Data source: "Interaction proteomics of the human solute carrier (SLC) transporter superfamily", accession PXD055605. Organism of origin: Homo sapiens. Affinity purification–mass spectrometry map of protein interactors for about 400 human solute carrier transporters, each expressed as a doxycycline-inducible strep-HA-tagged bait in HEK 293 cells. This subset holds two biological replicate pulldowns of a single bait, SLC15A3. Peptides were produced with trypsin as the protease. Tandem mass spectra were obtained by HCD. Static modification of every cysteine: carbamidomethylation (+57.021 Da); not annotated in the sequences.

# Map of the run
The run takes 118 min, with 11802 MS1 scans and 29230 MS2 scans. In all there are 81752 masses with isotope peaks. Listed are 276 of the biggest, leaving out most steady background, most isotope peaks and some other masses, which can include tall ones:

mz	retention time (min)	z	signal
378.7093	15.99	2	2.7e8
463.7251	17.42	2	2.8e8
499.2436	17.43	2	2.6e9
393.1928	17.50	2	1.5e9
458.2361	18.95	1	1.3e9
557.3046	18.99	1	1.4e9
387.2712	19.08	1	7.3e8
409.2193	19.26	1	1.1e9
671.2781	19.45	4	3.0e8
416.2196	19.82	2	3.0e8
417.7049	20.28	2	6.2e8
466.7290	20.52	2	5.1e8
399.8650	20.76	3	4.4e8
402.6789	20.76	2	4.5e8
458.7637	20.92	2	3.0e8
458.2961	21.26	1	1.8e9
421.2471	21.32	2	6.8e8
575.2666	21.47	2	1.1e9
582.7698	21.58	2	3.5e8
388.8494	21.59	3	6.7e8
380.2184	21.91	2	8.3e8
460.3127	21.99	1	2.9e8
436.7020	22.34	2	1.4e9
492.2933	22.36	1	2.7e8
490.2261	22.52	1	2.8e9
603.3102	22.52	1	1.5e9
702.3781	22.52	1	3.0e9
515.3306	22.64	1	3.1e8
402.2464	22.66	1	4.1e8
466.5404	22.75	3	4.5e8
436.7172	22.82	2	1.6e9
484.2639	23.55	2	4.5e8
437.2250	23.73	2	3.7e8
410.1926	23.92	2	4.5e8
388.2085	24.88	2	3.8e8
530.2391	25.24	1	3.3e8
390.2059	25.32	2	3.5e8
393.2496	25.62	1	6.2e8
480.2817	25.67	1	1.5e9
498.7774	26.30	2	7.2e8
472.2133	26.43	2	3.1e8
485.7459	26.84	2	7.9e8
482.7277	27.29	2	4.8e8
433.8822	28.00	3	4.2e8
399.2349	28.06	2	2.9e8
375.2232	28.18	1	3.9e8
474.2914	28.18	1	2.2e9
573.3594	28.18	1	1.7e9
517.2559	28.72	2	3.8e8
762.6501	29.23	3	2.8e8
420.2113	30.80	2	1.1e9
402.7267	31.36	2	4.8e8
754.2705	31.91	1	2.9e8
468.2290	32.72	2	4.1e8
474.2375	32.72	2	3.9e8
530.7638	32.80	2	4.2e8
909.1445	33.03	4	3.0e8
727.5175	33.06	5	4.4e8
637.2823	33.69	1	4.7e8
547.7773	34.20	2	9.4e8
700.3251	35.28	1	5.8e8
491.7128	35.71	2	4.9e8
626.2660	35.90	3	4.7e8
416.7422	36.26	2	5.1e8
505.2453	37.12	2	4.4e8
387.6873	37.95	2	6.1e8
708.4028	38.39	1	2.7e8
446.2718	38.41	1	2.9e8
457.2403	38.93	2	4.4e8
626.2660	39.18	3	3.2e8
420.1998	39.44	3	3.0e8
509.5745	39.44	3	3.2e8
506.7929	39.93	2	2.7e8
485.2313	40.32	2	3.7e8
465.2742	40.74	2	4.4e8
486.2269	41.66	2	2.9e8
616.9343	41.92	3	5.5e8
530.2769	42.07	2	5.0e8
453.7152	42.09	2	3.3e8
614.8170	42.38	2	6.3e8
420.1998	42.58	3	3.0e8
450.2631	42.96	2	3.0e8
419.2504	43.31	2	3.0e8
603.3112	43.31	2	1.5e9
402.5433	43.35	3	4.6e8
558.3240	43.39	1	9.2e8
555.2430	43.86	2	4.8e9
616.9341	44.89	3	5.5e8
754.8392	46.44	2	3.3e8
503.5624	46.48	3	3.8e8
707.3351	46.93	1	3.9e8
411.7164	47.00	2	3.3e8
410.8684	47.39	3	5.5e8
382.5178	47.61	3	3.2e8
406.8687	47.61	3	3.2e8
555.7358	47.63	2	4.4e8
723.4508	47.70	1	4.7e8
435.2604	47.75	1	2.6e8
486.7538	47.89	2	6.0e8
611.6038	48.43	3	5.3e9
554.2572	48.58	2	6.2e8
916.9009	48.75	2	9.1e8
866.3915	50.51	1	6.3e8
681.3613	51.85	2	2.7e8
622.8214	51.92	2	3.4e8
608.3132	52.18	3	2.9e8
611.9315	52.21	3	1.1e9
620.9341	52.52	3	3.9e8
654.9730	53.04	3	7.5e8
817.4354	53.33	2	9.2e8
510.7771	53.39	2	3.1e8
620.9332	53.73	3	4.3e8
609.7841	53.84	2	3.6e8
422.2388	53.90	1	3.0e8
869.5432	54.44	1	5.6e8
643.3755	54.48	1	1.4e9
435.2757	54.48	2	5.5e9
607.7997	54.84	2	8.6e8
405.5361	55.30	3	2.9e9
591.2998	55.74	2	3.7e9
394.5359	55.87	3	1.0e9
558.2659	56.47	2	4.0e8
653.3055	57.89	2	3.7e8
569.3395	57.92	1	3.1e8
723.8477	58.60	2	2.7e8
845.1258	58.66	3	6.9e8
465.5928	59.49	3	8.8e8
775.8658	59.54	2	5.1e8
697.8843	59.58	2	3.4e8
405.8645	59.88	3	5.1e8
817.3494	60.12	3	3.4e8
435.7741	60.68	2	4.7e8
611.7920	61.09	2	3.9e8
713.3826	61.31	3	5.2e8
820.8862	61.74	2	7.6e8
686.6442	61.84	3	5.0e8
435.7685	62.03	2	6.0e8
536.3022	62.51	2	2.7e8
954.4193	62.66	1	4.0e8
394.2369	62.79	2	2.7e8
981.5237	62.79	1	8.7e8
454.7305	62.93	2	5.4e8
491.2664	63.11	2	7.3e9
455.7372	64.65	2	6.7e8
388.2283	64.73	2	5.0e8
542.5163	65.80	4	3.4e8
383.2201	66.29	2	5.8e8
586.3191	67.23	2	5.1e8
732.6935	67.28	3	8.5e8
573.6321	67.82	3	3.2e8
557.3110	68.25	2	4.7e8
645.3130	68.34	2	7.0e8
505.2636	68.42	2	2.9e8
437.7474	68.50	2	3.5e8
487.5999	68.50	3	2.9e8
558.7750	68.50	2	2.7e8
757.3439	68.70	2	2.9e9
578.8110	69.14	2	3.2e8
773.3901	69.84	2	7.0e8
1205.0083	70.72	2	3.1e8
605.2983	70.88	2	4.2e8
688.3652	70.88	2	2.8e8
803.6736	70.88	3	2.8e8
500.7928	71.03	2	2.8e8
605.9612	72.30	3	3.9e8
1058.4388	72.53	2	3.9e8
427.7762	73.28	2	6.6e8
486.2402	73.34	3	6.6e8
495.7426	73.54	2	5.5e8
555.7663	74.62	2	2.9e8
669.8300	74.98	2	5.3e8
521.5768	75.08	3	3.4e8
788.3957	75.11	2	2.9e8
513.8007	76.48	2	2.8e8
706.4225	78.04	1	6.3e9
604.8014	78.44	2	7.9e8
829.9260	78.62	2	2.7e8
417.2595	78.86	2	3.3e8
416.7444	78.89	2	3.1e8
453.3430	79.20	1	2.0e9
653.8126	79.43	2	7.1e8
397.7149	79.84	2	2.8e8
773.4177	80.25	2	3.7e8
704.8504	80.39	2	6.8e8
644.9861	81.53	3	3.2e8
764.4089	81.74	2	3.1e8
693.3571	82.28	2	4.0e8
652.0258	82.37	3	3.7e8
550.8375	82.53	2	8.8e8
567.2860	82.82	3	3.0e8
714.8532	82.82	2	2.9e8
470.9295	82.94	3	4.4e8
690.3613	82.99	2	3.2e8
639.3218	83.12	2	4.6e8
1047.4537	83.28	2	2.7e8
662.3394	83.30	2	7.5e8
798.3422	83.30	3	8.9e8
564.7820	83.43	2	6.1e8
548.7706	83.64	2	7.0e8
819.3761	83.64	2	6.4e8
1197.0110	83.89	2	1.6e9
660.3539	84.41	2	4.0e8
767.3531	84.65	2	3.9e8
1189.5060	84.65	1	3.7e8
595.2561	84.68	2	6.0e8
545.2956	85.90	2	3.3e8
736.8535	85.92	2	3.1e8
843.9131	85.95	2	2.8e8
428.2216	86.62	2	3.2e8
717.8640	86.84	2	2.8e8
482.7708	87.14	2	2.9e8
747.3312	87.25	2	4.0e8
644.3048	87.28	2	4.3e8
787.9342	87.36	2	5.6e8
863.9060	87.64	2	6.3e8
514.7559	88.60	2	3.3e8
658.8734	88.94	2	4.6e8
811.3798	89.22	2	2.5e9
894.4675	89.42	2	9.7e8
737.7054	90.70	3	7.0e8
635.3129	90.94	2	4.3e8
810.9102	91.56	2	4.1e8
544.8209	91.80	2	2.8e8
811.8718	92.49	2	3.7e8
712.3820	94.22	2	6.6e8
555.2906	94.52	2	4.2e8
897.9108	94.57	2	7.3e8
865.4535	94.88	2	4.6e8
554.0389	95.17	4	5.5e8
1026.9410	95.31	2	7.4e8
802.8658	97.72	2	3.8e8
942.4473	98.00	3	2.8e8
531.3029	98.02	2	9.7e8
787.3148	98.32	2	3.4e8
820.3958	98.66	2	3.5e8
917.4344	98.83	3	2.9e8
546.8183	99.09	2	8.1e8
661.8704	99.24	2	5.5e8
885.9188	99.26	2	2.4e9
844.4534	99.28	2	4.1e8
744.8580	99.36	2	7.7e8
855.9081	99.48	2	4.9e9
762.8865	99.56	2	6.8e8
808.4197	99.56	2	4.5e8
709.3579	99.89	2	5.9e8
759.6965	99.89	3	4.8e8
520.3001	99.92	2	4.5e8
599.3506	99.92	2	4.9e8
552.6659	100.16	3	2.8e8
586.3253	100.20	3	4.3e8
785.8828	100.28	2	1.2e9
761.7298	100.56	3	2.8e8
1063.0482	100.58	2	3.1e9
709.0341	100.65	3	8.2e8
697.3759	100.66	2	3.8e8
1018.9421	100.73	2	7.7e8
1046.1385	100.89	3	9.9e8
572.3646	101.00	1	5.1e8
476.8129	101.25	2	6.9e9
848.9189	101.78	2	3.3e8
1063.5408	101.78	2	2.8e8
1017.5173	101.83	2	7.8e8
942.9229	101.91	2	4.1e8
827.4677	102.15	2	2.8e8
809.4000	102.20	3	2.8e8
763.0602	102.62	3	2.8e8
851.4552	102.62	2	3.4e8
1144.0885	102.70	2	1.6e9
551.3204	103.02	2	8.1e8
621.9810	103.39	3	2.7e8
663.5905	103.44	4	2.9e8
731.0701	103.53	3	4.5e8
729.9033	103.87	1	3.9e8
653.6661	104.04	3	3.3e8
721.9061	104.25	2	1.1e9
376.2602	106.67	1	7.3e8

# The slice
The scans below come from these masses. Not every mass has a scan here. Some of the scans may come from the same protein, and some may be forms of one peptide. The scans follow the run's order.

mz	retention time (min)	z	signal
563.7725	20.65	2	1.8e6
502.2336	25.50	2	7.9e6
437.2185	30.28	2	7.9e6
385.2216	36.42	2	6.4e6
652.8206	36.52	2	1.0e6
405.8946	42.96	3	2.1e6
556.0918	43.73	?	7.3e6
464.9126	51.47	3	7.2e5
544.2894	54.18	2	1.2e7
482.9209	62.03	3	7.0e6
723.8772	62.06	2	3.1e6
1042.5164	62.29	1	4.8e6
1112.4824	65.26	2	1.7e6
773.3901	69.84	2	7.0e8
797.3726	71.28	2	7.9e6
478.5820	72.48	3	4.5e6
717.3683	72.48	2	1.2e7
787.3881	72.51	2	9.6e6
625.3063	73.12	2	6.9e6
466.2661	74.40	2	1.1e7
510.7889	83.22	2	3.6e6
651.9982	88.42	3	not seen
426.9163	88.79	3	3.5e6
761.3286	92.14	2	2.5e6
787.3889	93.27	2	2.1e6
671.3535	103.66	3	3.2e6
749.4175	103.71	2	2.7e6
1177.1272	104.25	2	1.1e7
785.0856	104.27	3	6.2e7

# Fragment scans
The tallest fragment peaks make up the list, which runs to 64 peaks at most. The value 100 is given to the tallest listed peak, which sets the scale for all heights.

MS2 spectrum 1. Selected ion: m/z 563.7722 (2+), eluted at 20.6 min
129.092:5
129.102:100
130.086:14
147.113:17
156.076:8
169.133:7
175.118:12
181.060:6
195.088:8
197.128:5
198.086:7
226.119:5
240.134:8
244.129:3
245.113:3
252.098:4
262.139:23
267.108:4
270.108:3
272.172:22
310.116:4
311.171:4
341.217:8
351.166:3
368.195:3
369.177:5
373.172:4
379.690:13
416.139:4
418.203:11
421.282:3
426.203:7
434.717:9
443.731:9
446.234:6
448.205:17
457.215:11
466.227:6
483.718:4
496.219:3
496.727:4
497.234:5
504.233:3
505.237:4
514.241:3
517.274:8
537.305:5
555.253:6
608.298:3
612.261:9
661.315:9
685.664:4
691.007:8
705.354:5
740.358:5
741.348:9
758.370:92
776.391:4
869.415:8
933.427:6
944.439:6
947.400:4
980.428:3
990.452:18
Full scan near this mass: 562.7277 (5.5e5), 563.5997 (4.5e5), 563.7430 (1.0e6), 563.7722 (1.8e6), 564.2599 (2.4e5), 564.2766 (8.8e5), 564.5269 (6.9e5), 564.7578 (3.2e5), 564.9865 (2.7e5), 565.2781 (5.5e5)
Ranking:
  [-17.0265]-QEKPVNGEDK: confident
Identified fragments: y1 147.11, y2 262.14, y4 448.21, y6 661.32, y7 758.37, y7++ 379.69, y8++ 443.73, b3 369.18, b4 466.23, b9 980.43, y1-H2O 129.10, y1-NH3 130.09, y2-H2O 244.13, y2-NH3 245.11, y3-H2O 373.17, y7-H2O 740.36, y7-NH3 741.35, b3-H2O 351.17, precursor-NH3++ 555.25, int(PVN) 311.17, int(PVNG) 368.20, int(NGED) 416.14, int(PVNGE) 497.23, int(PVNGED) 612.26

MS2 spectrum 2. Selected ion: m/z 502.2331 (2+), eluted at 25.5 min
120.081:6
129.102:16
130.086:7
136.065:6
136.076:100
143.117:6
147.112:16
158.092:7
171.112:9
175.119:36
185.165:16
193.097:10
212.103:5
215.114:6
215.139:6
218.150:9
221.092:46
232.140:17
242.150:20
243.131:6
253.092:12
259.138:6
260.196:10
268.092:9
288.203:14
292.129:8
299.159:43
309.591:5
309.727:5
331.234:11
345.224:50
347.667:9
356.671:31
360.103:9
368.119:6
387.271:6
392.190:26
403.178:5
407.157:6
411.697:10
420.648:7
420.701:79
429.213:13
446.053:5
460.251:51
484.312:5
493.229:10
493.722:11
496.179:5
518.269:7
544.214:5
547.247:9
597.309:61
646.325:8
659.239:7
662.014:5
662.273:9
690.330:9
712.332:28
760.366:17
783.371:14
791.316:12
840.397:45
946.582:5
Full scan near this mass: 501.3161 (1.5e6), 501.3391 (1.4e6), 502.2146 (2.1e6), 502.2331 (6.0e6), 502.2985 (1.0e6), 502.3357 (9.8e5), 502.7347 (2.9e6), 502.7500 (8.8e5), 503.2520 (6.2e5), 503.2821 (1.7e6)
Ranking:
  YGADHDLGR: confident
Identified fragments: y1 175.12, y2 232.14, y3 345.22, y4 460.25, y5 597.31, y5++ 299.16, y6 712.33, y6++ 356.67, y7 783.37, y7++ 392.19, y8 840.40, y8++ 420.70, b2 221.09, b3 292.13, b4 407.16, b5 544.21, b6 659.24, y1-NH3 158.09, y2-NH3 215.11, y6-H2O++ 347.67, y8-H2O++ 411.70, a2 193.10, precursor-H2O++ 493.23, precursor-NH3++ 493.72, int(LG-CO) 143.12, int(LG) 171.11, int(DH) 253.09, int(DHD) 368.12, imm Y 136.08

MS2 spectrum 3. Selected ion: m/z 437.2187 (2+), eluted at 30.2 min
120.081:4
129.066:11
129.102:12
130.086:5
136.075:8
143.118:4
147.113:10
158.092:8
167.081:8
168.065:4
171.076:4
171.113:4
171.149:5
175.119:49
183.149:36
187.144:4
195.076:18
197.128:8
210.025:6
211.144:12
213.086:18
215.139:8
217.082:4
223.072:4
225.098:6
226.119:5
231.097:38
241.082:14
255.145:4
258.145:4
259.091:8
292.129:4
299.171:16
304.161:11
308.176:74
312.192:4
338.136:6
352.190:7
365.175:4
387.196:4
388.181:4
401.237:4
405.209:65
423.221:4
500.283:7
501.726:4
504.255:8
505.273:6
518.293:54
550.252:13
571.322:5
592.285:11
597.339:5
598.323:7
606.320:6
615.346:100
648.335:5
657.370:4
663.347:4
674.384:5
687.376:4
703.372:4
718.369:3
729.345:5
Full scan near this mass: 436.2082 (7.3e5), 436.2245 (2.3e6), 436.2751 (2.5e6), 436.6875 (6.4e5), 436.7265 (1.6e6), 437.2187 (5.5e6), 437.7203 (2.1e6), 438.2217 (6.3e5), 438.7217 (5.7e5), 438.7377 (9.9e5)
Ranking:
  EEPLTER: confident
Identified fragments: y1 175.12, y2 304.16, y3 405.21, y4 518.29, y5 615.35, y5++ 308.18, b2 259.09, y1-NH3 158.09, y3-H2O 387.20, y3-NH3 388.18, y4-H2O 500.28, y5-H2O 597.34, y5-NH3 598.32, y5-H2O++ 299.17, b2-H2O 241.08, b3-H2O 338.14, a2 231.10, int(PL-CO) 183.15, int(LT-CO) 187.14, int(LT-H2O) 197.13, int(PL) 211.14, int(LT) 215.14, int(PLT) 312.19

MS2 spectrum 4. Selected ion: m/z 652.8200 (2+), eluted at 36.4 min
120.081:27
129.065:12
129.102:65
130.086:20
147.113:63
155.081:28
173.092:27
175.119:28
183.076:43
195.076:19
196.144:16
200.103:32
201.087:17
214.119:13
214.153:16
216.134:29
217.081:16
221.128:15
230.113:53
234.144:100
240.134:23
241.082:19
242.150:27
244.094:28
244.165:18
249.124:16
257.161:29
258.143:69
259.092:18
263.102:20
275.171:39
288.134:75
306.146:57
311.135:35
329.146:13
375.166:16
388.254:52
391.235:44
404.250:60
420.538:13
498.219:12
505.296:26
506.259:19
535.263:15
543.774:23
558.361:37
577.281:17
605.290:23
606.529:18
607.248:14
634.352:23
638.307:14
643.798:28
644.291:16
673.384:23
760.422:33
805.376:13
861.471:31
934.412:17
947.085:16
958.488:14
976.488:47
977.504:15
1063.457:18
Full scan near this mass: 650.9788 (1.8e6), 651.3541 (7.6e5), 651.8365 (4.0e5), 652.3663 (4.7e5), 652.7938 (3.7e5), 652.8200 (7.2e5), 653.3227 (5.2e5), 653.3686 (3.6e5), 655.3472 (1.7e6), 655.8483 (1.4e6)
Ranking:
  EAQDTSDGIIQK: confident
Identified fragments: y1 147.11, y2 275.17, y3 388.25, y5 558.36, y6 673.38, y7 760.42, y8 861.47, y9 976.49, b2 201.09, b3 329.15, y1-H2O 129.10, y1-NH3 130.09, y2-H2O 257.16, y2-NH3 258.14, y9-H2O 958.49, y10-H2O++ 543.77, b2-H2O 183.08, b3-H2O 311.14, a2 173.09

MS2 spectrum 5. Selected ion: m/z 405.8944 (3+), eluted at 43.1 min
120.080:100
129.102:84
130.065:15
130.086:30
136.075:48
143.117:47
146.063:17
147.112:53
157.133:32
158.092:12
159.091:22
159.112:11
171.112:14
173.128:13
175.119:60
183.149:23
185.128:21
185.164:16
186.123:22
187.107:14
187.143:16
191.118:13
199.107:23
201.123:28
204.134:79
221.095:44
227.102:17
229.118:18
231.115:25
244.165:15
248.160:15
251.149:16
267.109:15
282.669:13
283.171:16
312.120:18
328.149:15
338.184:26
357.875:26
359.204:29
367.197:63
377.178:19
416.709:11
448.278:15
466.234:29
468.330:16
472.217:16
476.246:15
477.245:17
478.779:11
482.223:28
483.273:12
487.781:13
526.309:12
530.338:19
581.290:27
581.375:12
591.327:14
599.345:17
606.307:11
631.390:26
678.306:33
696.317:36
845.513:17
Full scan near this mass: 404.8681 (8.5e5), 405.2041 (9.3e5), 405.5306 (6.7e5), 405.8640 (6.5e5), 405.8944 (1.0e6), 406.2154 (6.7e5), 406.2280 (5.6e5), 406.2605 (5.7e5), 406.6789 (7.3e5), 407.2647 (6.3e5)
Ranking:
  GSPETLTNLRK: leaning
Identified fragments: y1 147.11, y4 530.34, y5 631.39, y7 845.51, y8++ 487.78, y9+++ 357.88, y1-H2O 129.10, y1-NH3 130.09, y8-H2O++ 478.78

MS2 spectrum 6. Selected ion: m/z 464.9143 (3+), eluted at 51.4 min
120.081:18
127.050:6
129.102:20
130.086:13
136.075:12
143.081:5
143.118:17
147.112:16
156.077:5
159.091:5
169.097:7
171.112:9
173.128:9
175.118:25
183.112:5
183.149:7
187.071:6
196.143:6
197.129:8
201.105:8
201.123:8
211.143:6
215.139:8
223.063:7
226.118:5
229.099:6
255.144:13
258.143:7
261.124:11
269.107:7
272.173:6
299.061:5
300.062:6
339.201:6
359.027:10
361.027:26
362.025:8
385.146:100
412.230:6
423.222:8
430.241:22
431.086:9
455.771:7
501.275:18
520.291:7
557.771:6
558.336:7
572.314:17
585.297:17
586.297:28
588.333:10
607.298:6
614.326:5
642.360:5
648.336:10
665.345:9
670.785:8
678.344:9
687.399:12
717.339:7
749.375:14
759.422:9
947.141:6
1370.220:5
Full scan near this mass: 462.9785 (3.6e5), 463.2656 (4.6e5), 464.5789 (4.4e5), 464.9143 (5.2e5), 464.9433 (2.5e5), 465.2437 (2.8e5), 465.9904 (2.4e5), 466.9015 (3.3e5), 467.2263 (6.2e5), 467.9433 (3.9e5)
Ranking:
  MHPAGLAAAAAGTPR selected as M+1: confident
Identified fragments: y1 175.12, y2 272.17, y4 430.24, y5 501.28, y6 572.31, b2 269.11, b6 607.30, b7 678.34, b8 749.38, y2-NH3 255.14, y4-H2O 412.23

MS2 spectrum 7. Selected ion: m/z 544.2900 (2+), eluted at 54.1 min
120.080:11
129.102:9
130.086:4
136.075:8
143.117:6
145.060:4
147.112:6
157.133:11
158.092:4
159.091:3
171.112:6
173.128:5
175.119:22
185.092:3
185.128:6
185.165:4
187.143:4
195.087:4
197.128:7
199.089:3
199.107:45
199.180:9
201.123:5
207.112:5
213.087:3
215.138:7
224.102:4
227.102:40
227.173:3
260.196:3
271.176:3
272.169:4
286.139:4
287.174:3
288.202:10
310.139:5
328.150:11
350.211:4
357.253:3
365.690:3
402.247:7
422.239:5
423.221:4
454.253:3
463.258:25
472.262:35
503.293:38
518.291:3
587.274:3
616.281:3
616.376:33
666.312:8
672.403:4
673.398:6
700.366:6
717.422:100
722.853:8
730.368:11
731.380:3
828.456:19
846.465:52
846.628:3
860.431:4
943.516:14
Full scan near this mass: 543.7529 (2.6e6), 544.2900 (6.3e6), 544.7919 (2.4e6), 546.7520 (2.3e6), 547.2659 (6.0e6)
Ranking:
  GSPETLTNLR: confident
Identified fragments: y1 175.12, y2 288.20, y3 402.25, y4 503.29, y5 616.38, y6 717.42, y7 846.47, y8 943.52, y8++ 472.26, b2 145.06, y1-NH3 158.09, y2-NH3 271.18, y6-H2O++ 350.21, y7-H2O 828.46, y8-H2O++ 463.26, b3-H2O 224.10, int(SP) 185.09, int(TL-CO) 187.14, int(TL-H2O) 197.13, int(PE-CO) 199.11, int(TL) 215.14, int(PE) 227.10, int(PET-H2O) 310.14, int(PET) 328.15

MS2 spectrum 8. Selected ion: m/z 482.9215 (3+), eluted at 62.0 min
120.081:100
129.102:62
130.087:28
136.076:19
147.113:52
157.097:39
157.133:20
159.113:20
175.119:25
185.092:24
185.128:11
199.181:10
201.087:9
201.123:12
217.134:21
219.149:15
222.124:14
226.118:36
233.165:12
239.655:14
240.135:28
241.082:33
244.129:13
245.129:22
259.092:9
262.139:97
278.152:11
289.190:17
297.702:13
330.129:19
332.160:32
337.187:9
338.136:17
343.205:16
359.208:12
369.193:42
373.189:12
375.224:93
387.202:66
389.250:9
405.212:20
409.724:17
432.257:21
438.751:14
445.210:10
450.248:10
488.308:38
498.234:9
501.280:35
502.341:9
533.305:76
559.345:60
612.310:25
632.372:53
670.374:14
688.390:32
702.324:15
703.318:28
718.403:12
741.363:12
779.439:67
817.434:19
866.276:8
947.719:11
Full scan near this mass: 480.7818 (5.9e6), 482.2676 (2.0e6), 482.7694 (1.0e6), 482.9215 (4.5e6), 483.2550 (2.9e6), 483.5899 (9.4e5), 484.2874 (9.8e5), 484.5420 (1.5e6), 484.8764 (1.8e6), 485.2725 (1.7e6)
Ranking:
  EKFPQEEAIIDK: confident
Identified fragments: y1 147.11, y2 262.14, y3 375.22, y4 488.31, y5 559.35, y6 688.39, y7 817.43, b3 405.21, y1-H2O 129.10, y1-NH3 130.09, y2-H2O 244.13, y6-H2O 670.37, b2-H2O 240.14, b3-H2O 387.20, b5-H2O 612.31, b6-H2O 741.36, int(AI-CO) 157.13, int(AI) 185.13, int(EA) 201.09, int(FP-CO) 217.13, int(PQ) 226.12, int(EE-H2O) 241.08, int(FP) 245.13, int(EE) 259.09, int(EEA) 330.13, int(FPQ) 373.19, int(KFPQ) 501.28, imm F 120.08
Apparently also in the isolation window: SPFVTSGIR, charge 2, m/z 482.27; its peaks: y1 175.12, b2 185.09, b3 332.16, y4 432.26, y5 533.31, y6 632.37, y7 779.44

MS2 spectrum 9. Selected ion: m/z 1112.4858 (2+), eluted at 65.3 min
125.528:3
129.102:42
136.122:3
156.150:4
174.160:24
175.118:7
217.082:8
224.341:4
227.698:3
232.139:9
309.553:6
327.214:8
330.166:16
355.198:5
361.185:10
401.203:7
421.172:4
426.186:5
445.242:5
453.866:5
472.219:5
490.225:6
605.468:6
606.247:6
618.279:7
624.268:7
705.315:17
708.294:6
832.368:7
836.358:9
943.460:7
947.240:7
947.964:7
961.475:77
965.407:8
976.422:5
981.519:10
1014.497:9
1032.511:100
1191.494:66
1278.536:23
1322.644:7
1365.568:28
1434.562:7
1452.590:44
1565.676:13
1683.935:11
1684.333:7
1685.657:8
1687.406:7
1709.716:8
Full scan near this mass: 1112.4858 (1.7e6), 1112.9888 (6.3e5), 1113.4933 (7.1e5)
Ranking:
  TDLANGSLSSSPEEMSGAEEGR: confident
Identified fragments: y1 175.12, y2 232.14, y3 361.19, y4 490.23, y6 618.28, y7 705.32, y8 836.36, y9 965.41, y11 1191.49, y12 1278.54, y13 1365.57, y14 1452.59, y15 1565.68, y17 1709.72, b2 217.08, b3 330.17, b4 401.20, y4-H2O 472.22, y14-H2O 1434.56

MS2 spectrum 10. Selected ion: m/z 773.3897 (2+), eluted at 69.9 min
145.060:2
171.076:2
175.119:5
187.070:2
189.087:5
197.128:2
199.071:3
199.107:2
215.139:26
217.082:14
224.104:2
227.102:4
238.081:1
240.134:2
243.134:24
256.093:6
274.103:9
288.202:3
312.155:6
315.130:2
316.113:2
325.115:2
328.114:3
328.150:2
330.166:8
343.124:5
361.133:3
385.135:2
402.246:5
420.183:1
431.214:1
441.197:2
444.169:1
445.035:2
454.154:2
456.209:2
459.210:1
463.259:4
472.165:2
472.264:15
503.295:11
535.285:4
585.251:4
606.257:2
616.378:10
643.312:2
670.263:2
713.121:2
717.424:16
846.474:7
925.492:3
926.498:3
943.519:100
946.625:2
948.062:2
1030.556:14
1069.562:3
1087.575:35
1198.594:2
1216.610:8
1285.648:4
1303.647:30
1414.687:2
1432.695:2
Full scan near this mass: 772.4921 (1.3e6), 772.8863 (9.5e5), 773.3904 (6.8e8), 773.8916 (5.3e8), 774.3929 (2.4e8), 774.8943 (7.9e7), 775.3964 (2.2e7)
Compared with scan 7, the neutral mass is about 458.20 Da heavier. Shared peaks include scan 7's y2, y3, y4, y5, y6, y7, y8 and y8++.
Ranking:
  LESEGSPETLTNLR: confident
Identified fragments: y1 175.12, y2 288.20, y3 402.25, y4 503.30, y5 616.38, y6 717.42, y7 846.47, y8 943.52, y8++ 472.26, y9 1030.56, y10 1087.58, y11 1216.61, y12 1303.65, y13 1432.70, b2 243.13, b3 330.17, b4 459.21, y8-NH3 926.50, y8-H2O++ 463.26, y10-H2O 1069.56, y10-H2O++ 535.29, y11-H2O 1198.59, y12-H2O 1285.65, y13-H2O 1414.69, b3-H2O 312.16, b4-H2O 441.20, b6-H2O 585.25, a2 215.14, a4 431.21, int(GS) 145.06, int(EG) 187.07, int(ES-CO) 189.09, int(ES-H2O) 199.07, int(PE-CO) 199.11, int(ES) 217.08, int(PE) 227.10, int(SEG-H2O) 256.09, int(SEG) 274.10, int(PET) 328.15, int(SEGS) 361.13

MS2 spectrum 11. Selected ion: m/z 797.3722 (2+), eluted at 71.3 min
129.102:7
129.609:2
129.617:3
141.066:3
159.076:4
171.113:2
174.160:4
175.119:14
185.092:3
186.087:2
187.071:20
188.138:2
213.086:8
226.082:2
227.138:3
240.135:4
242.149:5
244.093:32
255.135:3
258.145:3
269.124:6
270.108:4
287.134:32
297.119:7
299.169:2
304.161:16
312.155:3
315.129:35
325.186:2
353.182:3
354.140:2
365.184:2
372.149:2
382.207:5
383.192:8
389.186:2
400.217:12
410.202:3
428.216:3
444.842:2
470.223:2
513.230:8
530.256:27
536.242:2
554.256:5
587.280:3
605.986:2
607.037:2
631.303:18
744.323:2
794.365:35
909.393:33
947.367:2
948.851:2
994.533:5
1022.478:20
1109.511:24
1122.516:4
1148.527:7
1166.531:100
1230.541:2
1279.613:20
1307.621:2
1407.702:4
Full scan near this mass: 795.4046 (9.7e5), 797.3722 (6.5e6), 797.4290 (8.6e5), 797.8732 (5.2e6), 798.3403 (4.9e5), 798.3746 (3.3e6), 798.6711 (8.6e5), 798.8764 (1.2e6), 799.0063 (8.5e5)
Ranking:
  GEGAIGSLDYTPEER: confident
Identified fragments: y1 175.12, y2 304.16, y4 530.26, y5 631.30, y6 794.37, y7 909.39, y8 1022.48, y9 1109.51, y10 1166.53, y11 1279.61, b2 187.07, b3 244.09, b4 315.13, b5 428.22, y2-NH3 287.13, y4-NH3 513.23, y10-H2O 1148.53, b3-H2O 226.08, b4-H2O 297.12, b5-H2O 410.20, b7-H2O 554.26, a2 159.08, a5 400.22, int(IG) 171.11, int(IGS-H2O) 240.14, int(GAI) 242.15, int(IGS) 258.15, int(GAIG) 299.17

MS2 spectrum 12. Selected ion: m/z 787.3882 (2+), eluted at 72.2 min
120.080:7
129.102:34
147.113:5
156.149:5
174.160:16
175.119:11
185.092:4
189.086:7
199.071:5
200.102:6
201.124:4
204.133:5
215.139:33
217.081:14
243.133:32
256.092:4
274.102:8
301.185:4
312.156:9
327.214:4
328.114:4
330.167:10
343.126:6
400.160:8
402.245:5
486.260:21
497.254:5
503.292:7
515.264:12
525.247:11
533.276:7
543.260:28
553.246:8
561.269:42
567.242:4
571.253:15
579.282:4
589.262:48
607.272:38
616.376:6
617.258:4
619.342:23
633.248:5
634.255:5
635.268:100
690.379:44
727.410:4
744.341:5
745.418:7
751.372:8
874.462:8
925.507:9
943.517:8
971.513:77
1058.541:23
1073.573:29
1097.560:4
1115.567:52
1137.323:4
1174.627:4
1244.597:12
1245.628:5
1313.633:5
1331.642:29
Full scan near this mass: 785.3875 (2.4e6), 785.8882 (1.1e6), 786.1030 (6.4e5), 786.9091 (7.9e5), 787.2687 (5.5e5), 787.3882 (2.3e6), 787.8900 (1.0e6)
Against scan 10, this peptide measures about 28.00 Da heavier. Recurring here: scan 10's b2, b3, y1, y3, y4 and y5. Moved by the same mass, divided by the ion's charge: scan 10's y6 to 745.42, y7 to 874.46, y8 to 971.51, y8++ to 486.26, y9 to 1058.54.
Ranking:
  LESEGSPET[+27.9949]LTNLR: fairly confident
Identified fragments: y1 175.12, y3 402.25, y4 503.29, y5 616.38, y6 745.42, y7 874.46, y8 971.51, y8++ 486.26, y9 1058.54, y10 1115.57, y12 1331.64, b2 243.13, b3 330.17, y6-H2O 727.41, y10-H2O 1097.56, y12-H2O 1313.63, b3-H2O 312.16, a2 215.14, int(SEG-H2O) 256.09, int(SEG) 274.10

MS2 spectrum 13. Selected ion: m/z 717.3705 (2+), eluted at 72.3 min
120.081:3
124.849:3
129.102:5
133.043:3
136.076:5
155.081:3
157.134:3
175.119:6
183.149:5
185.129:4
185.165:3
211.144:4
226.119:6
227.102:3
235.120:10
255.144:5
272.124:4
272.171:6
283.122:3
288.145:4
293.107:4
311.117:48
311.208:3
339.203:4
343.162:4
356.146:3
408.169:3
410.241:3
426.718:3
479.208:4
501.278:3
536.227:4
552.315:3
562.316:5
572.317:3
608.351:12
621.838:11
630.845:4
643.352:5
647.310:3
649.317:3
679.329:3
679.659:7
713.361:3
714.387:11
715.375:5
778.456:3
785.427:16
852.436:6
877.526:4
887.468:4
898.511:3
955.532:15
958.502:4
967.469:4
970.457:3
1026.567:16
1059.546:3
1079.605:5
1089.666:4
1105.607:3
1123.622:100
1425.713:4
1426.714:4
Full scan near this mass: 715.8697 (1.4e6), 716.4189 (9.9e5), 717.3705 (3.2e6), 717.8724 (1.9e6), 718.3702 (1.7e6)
Ranking:
  [+42.0106]-MHPAGLAAAAAGTPR: confident
Identified fragments: y1 175.12, y2 272.17, y5 501.28, y6 572.32, y7 643.35, y8 714.39, y9 785.43, y10 898.51, y11 955.53, y12 1026.57, y13 1123.62, y13++ 562.32, y14++ 630.85, b2 311.12, b3 408.17, b4 479.21, b5 536.23, b6 649.32, y2-NH3 255.14, y13-H2O 1105.61, y14-H2O++ 621.84, b2-H2O 293.11, a2 283.12, int(LA-CO) 157.13, int(LA) 185.13, int(PAG) 226.12, int(HP) 235.12, int(PAGL) 339.20, int(PAGLA) 410.24

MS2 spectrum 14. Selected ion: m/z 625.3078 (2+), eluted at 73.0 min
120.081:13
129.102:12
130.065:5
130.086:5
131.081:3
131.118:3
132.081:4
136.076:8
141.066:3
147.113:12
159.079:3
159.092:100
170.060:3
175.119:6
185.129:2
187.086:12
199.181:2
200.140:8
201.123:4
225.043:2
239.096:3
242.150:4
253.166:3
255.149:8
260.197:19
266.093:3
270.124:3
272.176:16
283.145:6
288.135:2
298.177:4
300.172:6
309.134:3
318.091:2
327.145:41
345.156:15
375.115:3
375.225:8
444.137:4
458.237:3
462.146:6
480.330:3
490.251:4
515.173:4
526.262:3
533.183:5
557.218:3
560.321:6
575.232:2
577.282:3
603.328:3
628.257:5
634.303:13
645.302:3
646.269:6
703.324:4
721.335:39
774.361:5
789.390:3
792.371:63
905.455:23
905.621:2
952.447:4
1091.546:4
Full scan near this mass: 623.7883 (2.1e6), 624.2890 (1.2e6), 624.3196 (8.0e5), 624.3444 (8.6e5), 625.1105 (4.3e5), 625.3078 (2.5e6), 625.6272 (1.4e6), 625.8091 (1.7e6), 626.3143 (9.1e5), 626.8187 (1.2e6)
Ranking:
  GTWLASGSDDLK: confident
Identified fragments: y1 147.11, y2 260.20, y3 375.23, y4 490.25, y5 577.28, y6 634.30, y7 721.34, y8 792.37, y9 905.46, y10 1091.55, b2 159.08, b3 345.16, b4 458.24, y1-H2O 129.10, y1-NH3 130.09, y7-H2O 703.32, y8-H2O 774.36, b2-H2O 141.07, b3-H2O 327.15, a2 131.08, int(LA) 185.13, int(TW-H2O) 270.12, int(WL-CO) 272.18, int(TW) 288.14, int(WL) 300.17, int(SDD) 318.09, int(GSDD) 375.12, imm W 159.09

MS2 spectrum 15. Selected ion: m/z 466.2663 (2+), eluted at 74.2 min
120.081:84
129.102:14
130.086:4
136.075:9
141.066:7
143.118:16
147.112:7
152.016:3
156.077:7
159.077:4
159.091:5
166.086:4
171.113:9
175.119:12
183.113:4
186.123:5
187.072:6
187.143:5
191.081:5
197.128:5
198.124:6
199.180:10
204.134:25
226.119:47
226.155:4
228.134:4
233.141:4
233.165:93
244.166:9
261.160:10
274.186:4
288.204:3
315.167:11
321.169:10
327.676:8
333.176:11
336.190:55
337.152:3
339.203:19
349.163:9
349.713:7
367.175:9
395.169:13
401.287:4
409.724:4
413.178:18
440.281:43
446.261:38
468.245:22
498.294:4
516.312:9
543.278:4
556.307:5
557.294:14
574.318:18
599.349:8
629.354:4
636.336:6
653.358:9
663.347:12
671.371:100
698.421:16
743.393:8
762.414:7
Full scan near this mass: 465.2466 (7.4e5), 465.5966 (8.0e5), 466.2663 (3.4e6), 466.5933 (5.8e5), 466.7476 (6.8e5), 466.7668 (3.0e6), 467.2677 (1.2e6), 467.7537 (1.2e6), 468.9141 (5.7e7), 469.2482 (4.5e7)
Ranking:
  LFPQLEGK: confident
Identified fragments: y1 147.11, y2 204.13, y3 333.18, y4 446.26, y5 574.32, y6 671.37, y6++ 336.19, y7++ 409.72, b2 261.16, b5 599.35, y1-H2O 129.10, y1-NH3 130.09, y2-H2O 186.12, y3-H2O 315.17, y5-H2O 556.31, y5-NH3 557.29, y6-H2O 653.36, y6-NH3++ 327.68, a2 233.17, int(EG-CO) 159.08, int(EG) 187.07, int(PQ-CO) 198.12, int(PQ) 226.12, int(PQL) 339.20, int(PQLE) 468.25, imm F 120.08

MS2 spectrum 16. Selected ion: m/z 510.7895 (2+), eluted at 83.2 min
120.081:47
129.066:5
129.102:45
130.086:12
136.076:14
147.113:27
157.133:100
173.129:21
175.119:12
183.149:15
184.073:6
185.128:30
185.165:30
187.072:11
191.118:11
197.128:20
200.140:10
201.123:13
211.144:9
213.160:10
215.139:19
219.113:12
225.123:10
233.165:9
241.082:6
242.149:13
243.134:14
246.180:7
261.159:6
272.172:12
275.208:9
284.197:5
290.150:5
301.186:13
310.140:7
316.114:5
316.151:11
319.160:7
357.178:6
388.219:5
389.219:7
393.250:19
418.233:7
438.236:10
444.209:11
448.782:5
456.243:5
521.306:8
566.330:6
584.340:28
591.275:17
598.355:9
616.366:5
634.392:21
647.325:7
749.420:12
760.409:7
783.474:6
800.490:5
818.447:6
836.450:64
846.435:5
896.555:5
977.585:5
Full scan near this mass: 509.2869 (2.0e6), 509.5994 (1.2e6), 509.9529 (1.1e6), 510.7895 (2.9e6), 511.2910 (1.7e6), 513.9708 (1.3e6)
Ranking:
  ALSDLQFVK: confident
Identified fragments: y1 147.11, y2 246.18, y3 393.25, y4 521.31, y4++ 261.16, y5 634.39, y6 749.42, y7 836.45, b2 185.13, y1-H2O 129.10, y1-NH3 130.09, y7-H2O 818.45, a2 157.13, int(LSD) 316.15, int(DLQ) 357.18, int(LQF) 389.22, int(SDLQ) 444.21, imm F 120.08

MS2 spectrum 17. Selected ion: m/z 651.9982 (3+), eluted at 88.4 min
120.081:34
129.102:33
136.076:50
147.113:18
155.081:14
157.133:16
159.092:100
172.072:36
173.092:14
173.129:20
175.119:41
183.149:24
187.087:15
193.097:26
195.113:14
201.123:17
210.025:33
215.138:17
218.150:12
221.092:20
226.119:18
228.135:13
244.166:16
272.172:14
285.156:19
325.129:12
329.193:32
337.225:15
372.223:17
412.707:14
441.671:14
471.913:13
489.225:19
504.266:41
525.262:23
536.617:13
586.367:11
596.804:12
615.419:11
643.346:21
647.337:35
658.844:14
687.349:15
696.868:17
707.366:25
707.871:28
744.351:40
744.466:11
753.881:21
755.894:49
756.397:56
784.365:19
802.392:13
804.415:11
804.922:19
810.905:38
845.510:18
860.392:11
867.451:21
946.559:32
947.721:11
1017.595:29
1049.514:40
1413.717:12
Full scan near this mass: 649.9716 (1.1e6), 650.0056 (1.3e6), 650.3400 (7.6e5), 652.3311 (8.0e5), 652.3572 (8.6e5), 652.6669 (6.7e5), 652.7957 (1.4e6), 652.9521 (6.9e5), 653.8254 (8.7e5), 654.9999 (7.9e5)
Ranking:
  SAWPPPGPIPAGHWEAGPK selected as M+2: confident
Identified fragments: y1 147.11, y2 244.17, y4 372.22, y6 687.35, y7++ 412.71, y10 1049.51, y10++ 525.26, y13++ 658.84, y14 1413.72, y14++ 707.37, y15++ 755.89, y16++ 804.42, y16+++ 536.62, y1-H2O 129.10, int(PAG) 226.12, imm W 159.09, y14++ isotope 707.87, y15++ isotope 756.40, y16++ isotope 804.92

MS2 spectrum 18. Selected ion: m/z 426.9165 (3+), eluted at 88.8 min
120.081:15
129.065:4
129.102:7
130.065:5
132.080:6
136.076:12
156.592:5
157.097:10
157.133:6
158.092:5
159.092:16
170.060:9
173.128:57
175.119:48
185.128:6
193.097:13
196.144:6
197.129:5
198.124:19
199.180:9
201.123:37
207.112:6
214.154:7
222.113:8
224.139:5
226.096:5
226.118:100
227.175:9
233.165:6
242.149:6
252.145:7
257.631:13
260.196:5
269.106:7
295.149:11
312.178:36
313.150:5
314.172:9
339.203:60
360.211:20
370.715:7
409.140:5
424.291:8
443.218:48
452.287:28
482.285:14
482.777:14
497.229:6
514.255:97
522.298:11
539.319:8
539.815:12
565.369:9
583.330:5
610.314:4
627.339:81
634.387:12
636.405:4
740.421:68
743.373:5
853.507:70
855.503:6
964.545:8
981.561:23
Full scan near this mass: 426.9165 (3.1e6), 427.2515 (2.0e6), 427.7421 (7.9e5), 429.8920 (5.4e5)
Ranking:
  ISPQLLLAMHR: confident
Identified fragments: y1 175.12, y2 312.18, y2++ 156.59, y3 443.22, y3++ 222.11, y4 514.26, y4++ 257.63, y5 627.34, y5++ 314.17, y6 740.42, y6++ 370.72, y7 853.51, y8 981.56, y9++ 539.82, y9+++ 360.21, y10++ 583.33, b2 201.12, b5 539.32, y1-NH3 158.09, y2-NH3 295.15, y4-NH3 497.23, y5-NH3 610.31, y8-NH3 964.55, y8-NH3++ 482.78, b6-H2O 634.39, a2 173.13, int(LA-CO) 157.13, int(LA) 185.13, int(PQ-CO) 198.12, int(LL-CO) 199.18, int(QL-CO) 214.15, int(PQ) 226.12, int(LL) 227.18, int(QL) 242.15, int(MH) 269.11, int(SPQ) 313.15, int(PQL) 339.20, int(PQLL) 452.29, int(PQLLL) 565.37, int(PQLLLA) 636.41

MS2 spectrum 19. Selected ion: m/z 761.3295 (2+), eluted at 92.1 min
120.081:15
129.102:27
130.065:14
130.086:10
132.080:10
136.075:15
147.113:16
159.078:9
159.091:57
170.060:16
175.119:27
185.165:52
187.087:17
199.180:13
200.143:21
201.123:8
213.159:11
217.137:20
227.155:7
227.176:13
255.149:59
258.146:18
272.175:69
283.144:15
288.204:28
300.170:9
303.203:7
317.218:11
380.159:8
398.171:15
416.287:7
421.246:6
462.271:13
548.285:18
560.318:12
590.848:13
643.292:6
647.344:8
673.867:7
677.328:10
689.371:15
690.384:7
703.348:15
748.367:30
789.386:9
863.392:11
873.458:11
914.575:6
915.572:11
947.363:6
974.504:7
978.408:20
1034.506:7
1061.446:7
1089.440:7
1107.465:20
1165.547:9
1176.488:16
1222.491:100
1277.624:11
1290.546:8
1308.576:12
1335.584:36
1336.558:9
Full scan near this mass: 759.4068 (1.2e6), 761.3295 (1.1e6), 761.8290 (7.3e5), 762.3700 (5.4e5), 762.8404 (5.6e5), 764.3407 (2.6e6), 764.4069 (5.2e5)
Ranking:
  WLDES[+27.9949]DAEMELR: fairly confident
Identified fragments: y1 175.12, y2 288.20, y4 548.29, y5 677.33, y6 748.37, y7 863.39, y8 978.41, y9 1107.47, y10 1222.49, y11 1335.58, b2 300.17, y9-H2O 1089.44, a2 272.18, imm W 159.09

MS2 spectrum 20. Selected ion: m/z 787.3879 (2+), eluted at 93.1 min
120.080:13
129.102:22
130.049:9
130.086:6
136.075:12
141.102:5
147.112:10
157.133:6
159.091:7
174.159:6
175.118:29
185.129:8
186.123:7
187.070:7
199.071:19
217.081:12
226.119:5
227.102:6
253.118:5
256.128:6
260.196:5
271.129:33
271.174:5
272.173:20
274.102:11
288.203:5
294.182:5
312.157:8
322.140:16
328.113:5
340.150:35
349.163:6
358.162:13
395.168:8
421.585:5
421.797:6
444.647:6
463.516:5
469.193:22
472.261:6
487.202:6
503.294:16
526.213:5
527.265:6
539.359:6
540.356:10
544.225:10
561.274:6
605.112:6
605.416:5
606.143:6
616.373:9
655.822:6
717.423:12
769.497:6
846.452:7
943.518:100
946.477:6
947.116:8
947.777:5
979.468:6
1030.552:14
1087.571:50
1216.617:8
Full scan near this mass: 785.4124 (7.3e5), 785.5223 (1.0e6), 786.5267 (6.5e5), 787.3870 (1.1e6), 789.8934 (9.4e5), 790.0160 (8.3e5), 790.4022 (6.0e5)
Same precursor as scan 12, but 21 min later. A modification may sit on another residue here, which would move the fragments between the two sites. The peaks in common include that scan's y1, y4 and y5.
Ranking:
  [+27.9949]-LESEGSPETLTNLR: fairly confident
Identified fragments: y1 175.12, y2 288.20, y4 503.29, y5 616.37, y6 717.42, y8 943.52, y8++ 472.26, y9 1030.55, y10 1087.57, y11 1216.62, b2 271.13, b3 358.16, b4 487.20, b5 544.23, y2-NH3 271.17, b2-H2O 253.12, b3-H2O 340.15, b4-H2O 469.19, b5-H2O 526.21, int(EG) 187.07, int(ES-H2O) 199.07, int(ES) 217.08, int(PE) 227.10, int(SEG) 274.10

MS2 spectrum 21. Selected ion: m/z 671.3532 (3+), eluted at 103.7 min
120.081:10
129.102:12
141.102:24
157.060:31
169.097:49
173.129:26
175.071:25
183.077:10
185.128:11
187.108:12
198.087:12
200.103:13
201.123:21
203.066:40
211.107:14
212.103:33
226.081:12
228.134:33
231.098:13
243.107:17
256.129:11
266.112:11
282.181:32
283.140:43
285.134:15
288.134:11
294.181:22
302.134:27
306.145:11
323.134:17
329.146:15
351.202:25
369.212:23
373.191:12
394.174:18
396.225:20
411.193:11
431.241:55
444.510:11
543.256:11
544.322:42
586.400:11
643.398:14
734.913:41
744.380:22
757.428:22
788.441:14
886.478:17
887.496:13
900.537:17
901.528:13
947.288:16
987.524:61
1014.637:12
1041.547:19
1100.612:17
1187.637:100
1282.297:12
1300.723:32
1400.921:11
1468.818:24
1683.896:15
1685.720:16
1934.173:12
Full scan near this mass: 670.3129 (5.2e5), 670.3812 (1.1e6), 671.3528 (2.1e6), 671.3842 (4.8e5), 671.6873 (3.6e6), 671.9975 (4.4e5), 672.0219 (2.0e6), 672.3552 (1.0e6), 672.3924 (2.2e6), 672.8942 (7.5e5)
Ranking:
  SDVQNPAISITENVLHFK: confident
Identified fragments: y2 294.18, y3 431.24, y4 544.32, y5 643.40, y6 757.43, y7 886.48, y8 987.52, y9 1100.61, y10 1187.64, y11 1300.72, y13 1468.82, y13++ 734.91, b2 203.07, b3 302.13, y1-H2O 129.10, a2 175.07, int(PAI) 282.18, int(NPA) 283.14, int(PAIS) 369.21, int(NPAI) 396.23, imm F 120.08

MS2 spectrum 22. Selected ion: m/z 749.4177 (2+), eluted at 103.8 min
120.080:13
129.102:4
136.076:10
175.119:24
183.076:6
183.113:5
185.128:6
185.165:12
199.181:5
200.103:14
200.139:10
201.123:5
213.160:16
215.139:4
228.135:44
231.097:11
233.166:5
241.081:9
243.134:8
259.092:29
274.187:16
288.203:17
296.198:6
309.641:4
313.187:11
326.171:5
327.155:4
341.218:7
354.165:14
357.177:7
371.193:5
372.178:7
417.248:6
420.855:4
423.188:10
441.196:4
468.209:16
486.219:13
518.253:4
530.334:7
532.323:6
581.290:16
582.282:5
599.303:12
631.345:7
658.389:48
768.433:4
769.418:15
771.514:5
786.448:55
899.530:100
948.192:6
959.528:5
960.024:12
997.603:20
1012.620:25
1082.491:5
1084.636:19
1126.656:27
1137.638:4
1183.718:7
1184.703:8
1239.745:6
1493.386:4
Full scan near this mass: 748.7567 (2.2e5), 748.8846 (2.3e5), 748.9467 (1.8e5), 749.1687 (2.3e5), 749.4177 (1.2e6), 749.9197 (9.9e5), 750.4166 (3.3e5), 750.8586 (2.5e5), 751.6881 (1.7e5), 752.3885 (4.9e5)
Ranking:
  EELNIIQGALELR: confident
Identified fragments: y1 175.12, y2 288.20, y3 417.25, y4 530.33, y6 658.39, y7 786.45, y8 899.53, y9 1012.62, y10 1126.66, y11 1239.75, b2 259.09, b3 372.18, b4 486.22, b5 599.30, y7-H2O 768.43, y7-NH3 769.42, b2-H2O 241.08, b3-H2O 354.17, b4-H2O 468.21, b5-H2O 581.29, b5-NH3 582.28, a2 231.10, int(AL) 185.13, int(LN-CO) 200.14, int(EL-CO) 215.14, int(LN) 228.14, int(EL) 243.13, int(LNI) 341.22, int(ELN) 357.18, int(GALE) 371.19

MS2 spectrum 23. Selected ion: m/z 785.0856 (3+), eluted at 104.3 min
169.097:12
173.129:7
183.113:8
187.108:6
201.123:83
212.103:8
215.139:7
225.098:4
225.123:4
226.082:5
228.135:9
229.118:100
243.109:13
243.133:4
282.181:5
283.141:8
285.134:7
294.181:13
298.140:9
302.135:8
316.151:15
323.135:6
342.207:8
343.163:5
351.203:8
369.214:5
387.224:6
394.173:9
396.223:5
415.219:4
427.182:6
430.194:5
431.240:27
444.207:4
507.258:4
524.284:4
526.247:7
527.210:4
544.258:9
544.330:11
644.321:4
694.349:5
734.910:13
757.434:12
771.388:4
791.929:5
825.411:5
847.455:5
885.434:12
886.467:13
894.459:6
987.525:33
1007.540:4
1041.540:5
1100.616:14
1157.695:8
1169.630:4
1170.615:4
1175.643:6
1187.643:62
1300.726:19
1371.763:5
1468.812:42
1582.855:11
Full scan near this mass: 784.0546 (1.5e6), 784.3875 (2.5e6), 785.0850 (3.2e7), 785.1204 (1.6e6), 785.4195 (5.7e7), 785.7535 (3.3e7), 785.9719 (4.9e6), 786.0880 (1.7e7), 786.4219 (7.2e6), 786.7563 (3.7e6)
Against scan 21, this peptide measures about 341.20 Da heavier. Recurring here: that scan's y6, y7, y8, y9, y10, y11, y13 and y13++. Shifted by that mass: scan 21's b2 to 544.26 (b5 here).
Ranking:
  VELSDVQNPAISITENVLHFK: confident
Identified fragments: y2 294.18, y3 431.24, y4 544.33, y6 757.43, y7 886.47, y8 987.53, y9 1100.62, y10 1187.64, y11 1300.73, y12 1371.76, y13 1468.81, y13++ 734.91, y14 1582.86, y14++ 791.93, b2 229.12, b3 342.21, b5 544.26, b7 771.39, b8 885.43, y10-H2O 1169.63, y10-NH3 1170.62, y15-NH3++ 847.46, b5-H2O 526.25, a2 201.12, int(PA) 169.10, int(NP) 212.10, int(IT) 215.14, int(EL-H2O) 225.12, int(VQ) 228.14, int(QN) 243.11, int(EL) 243.13, int(PAI) 282.18, int(NPA) 283.14, int(HF) 285.13, int(LSD-H2O) 298.14, int(SDV) 302.14, int(LSD) 316.15, int(DVQ) 343.16, int(PAIS) 369.21, int(NPAI) 396.22, int(LSDV) 415.22, int(SDVQ) 430.19, int(TENV) 444.21

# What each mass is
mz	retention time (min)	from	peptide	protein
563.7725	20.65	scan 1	[-17.0265]-QEKPVNGEDK	LSM14A
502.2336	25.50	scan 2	YGADHDLGR	RETSAT
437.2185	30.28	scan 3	EEPLTER	PIGM
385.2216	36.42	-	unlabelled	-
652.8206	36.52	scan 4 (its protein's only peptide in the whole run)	EAQDTSDGIIQK	ATF6 (rests on one peptide)
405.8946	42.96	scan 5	GSPETLTNLRK (uncertain)	HACD3, if the peptide is right
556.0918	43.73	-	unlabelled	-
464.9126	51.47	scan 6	MHPAGLAAAAAGTPR selected as M+1	YIF1B
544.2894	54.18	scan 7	GSPETLTNLR	HACD3
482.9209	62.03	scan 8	EKFPQEEAIIDK	RETSAT
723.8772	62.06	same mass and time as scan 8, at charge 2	EKFPQEEAIIDK	RETSAT
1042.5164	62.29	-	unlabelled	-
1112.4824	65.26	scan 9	TDLANGSLSSSPEEMSGAEEGR	DCAF8
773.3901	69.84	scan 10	LESEGSPETLTNLR	HACD3
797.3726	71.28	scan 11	GEGAIGSLDYTPEER	UBE2J1
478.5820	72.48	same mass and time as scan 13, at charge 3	[+42.0106]-MHPAGLAAAAAGTPR	YIF1B
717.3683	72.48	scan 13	[+42.0106]-MHPAGLAAAAAGTPR	YIF1B
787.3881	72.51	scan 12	LESEGSPET[+27.9949]LTNLR	HACD3
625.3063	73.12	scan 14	GTWLASGSDDLK	DCAF8
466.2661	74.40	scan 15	LFPQLEGK	RETSAT
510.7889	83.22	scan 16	ALSDLQFVK	CNNM2
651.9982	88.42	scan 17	SAWPPPGPIPAGHWEAGPK selected as M+2	SCAP
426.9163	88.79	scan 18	ISPQLLLAMHR	CNNM2
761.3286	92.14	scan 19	WLDES[+27.9949]DAEMELR	HACD3
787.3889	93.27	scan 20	[+27.9949]-LESEGSPETLTNLR	HACD3
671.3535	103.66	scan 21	SDVQNPAISITENVLHFK	HACD3
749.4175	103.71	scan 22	EELNIIQGALELR	CNNM2 (or a close relative)
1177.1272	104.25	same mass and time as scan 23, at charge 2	VELSDVQNPAISITENVLHFK	HACD3
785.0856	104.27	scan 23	VELSDVQNPAISITENVLHFK	HACD3

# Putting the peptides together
- Scans 2, 8 and 15: 3 peptides of All-trans-retinol 13,14-reductase (RETSAT, Q6NUM9). These scans cover residues 182-193, 504-511 and 535-543 of its 610 residues.
- Scans 7, 10, 12, 19, 20, 21 and 23: 5 peptides of Very-long-chain (3R)-3-hydroxyacyl-CoA dehydratase 3 (HACD3, Q9P035). These scans cover residues 23-43, 110-121 and 133-146 of its 362 residues. Scan 5 may belong here too.
- Scans 9 and 14: 2 peptides of DDB1- and CUL4-associated factor 8 (DCAF8, Q5TAQ9). These scans cover residues 12-33 and 205-216 of its 597 residues.
- Scans 16, 18 and 22: 3 peptides of Metal transporter CNNM2 (CNNM2, Q9H8M5). These scans cover residues 430-442, 620-630 and 798-806 of its 875 residues. 1 of the peptides could also come from a close relative.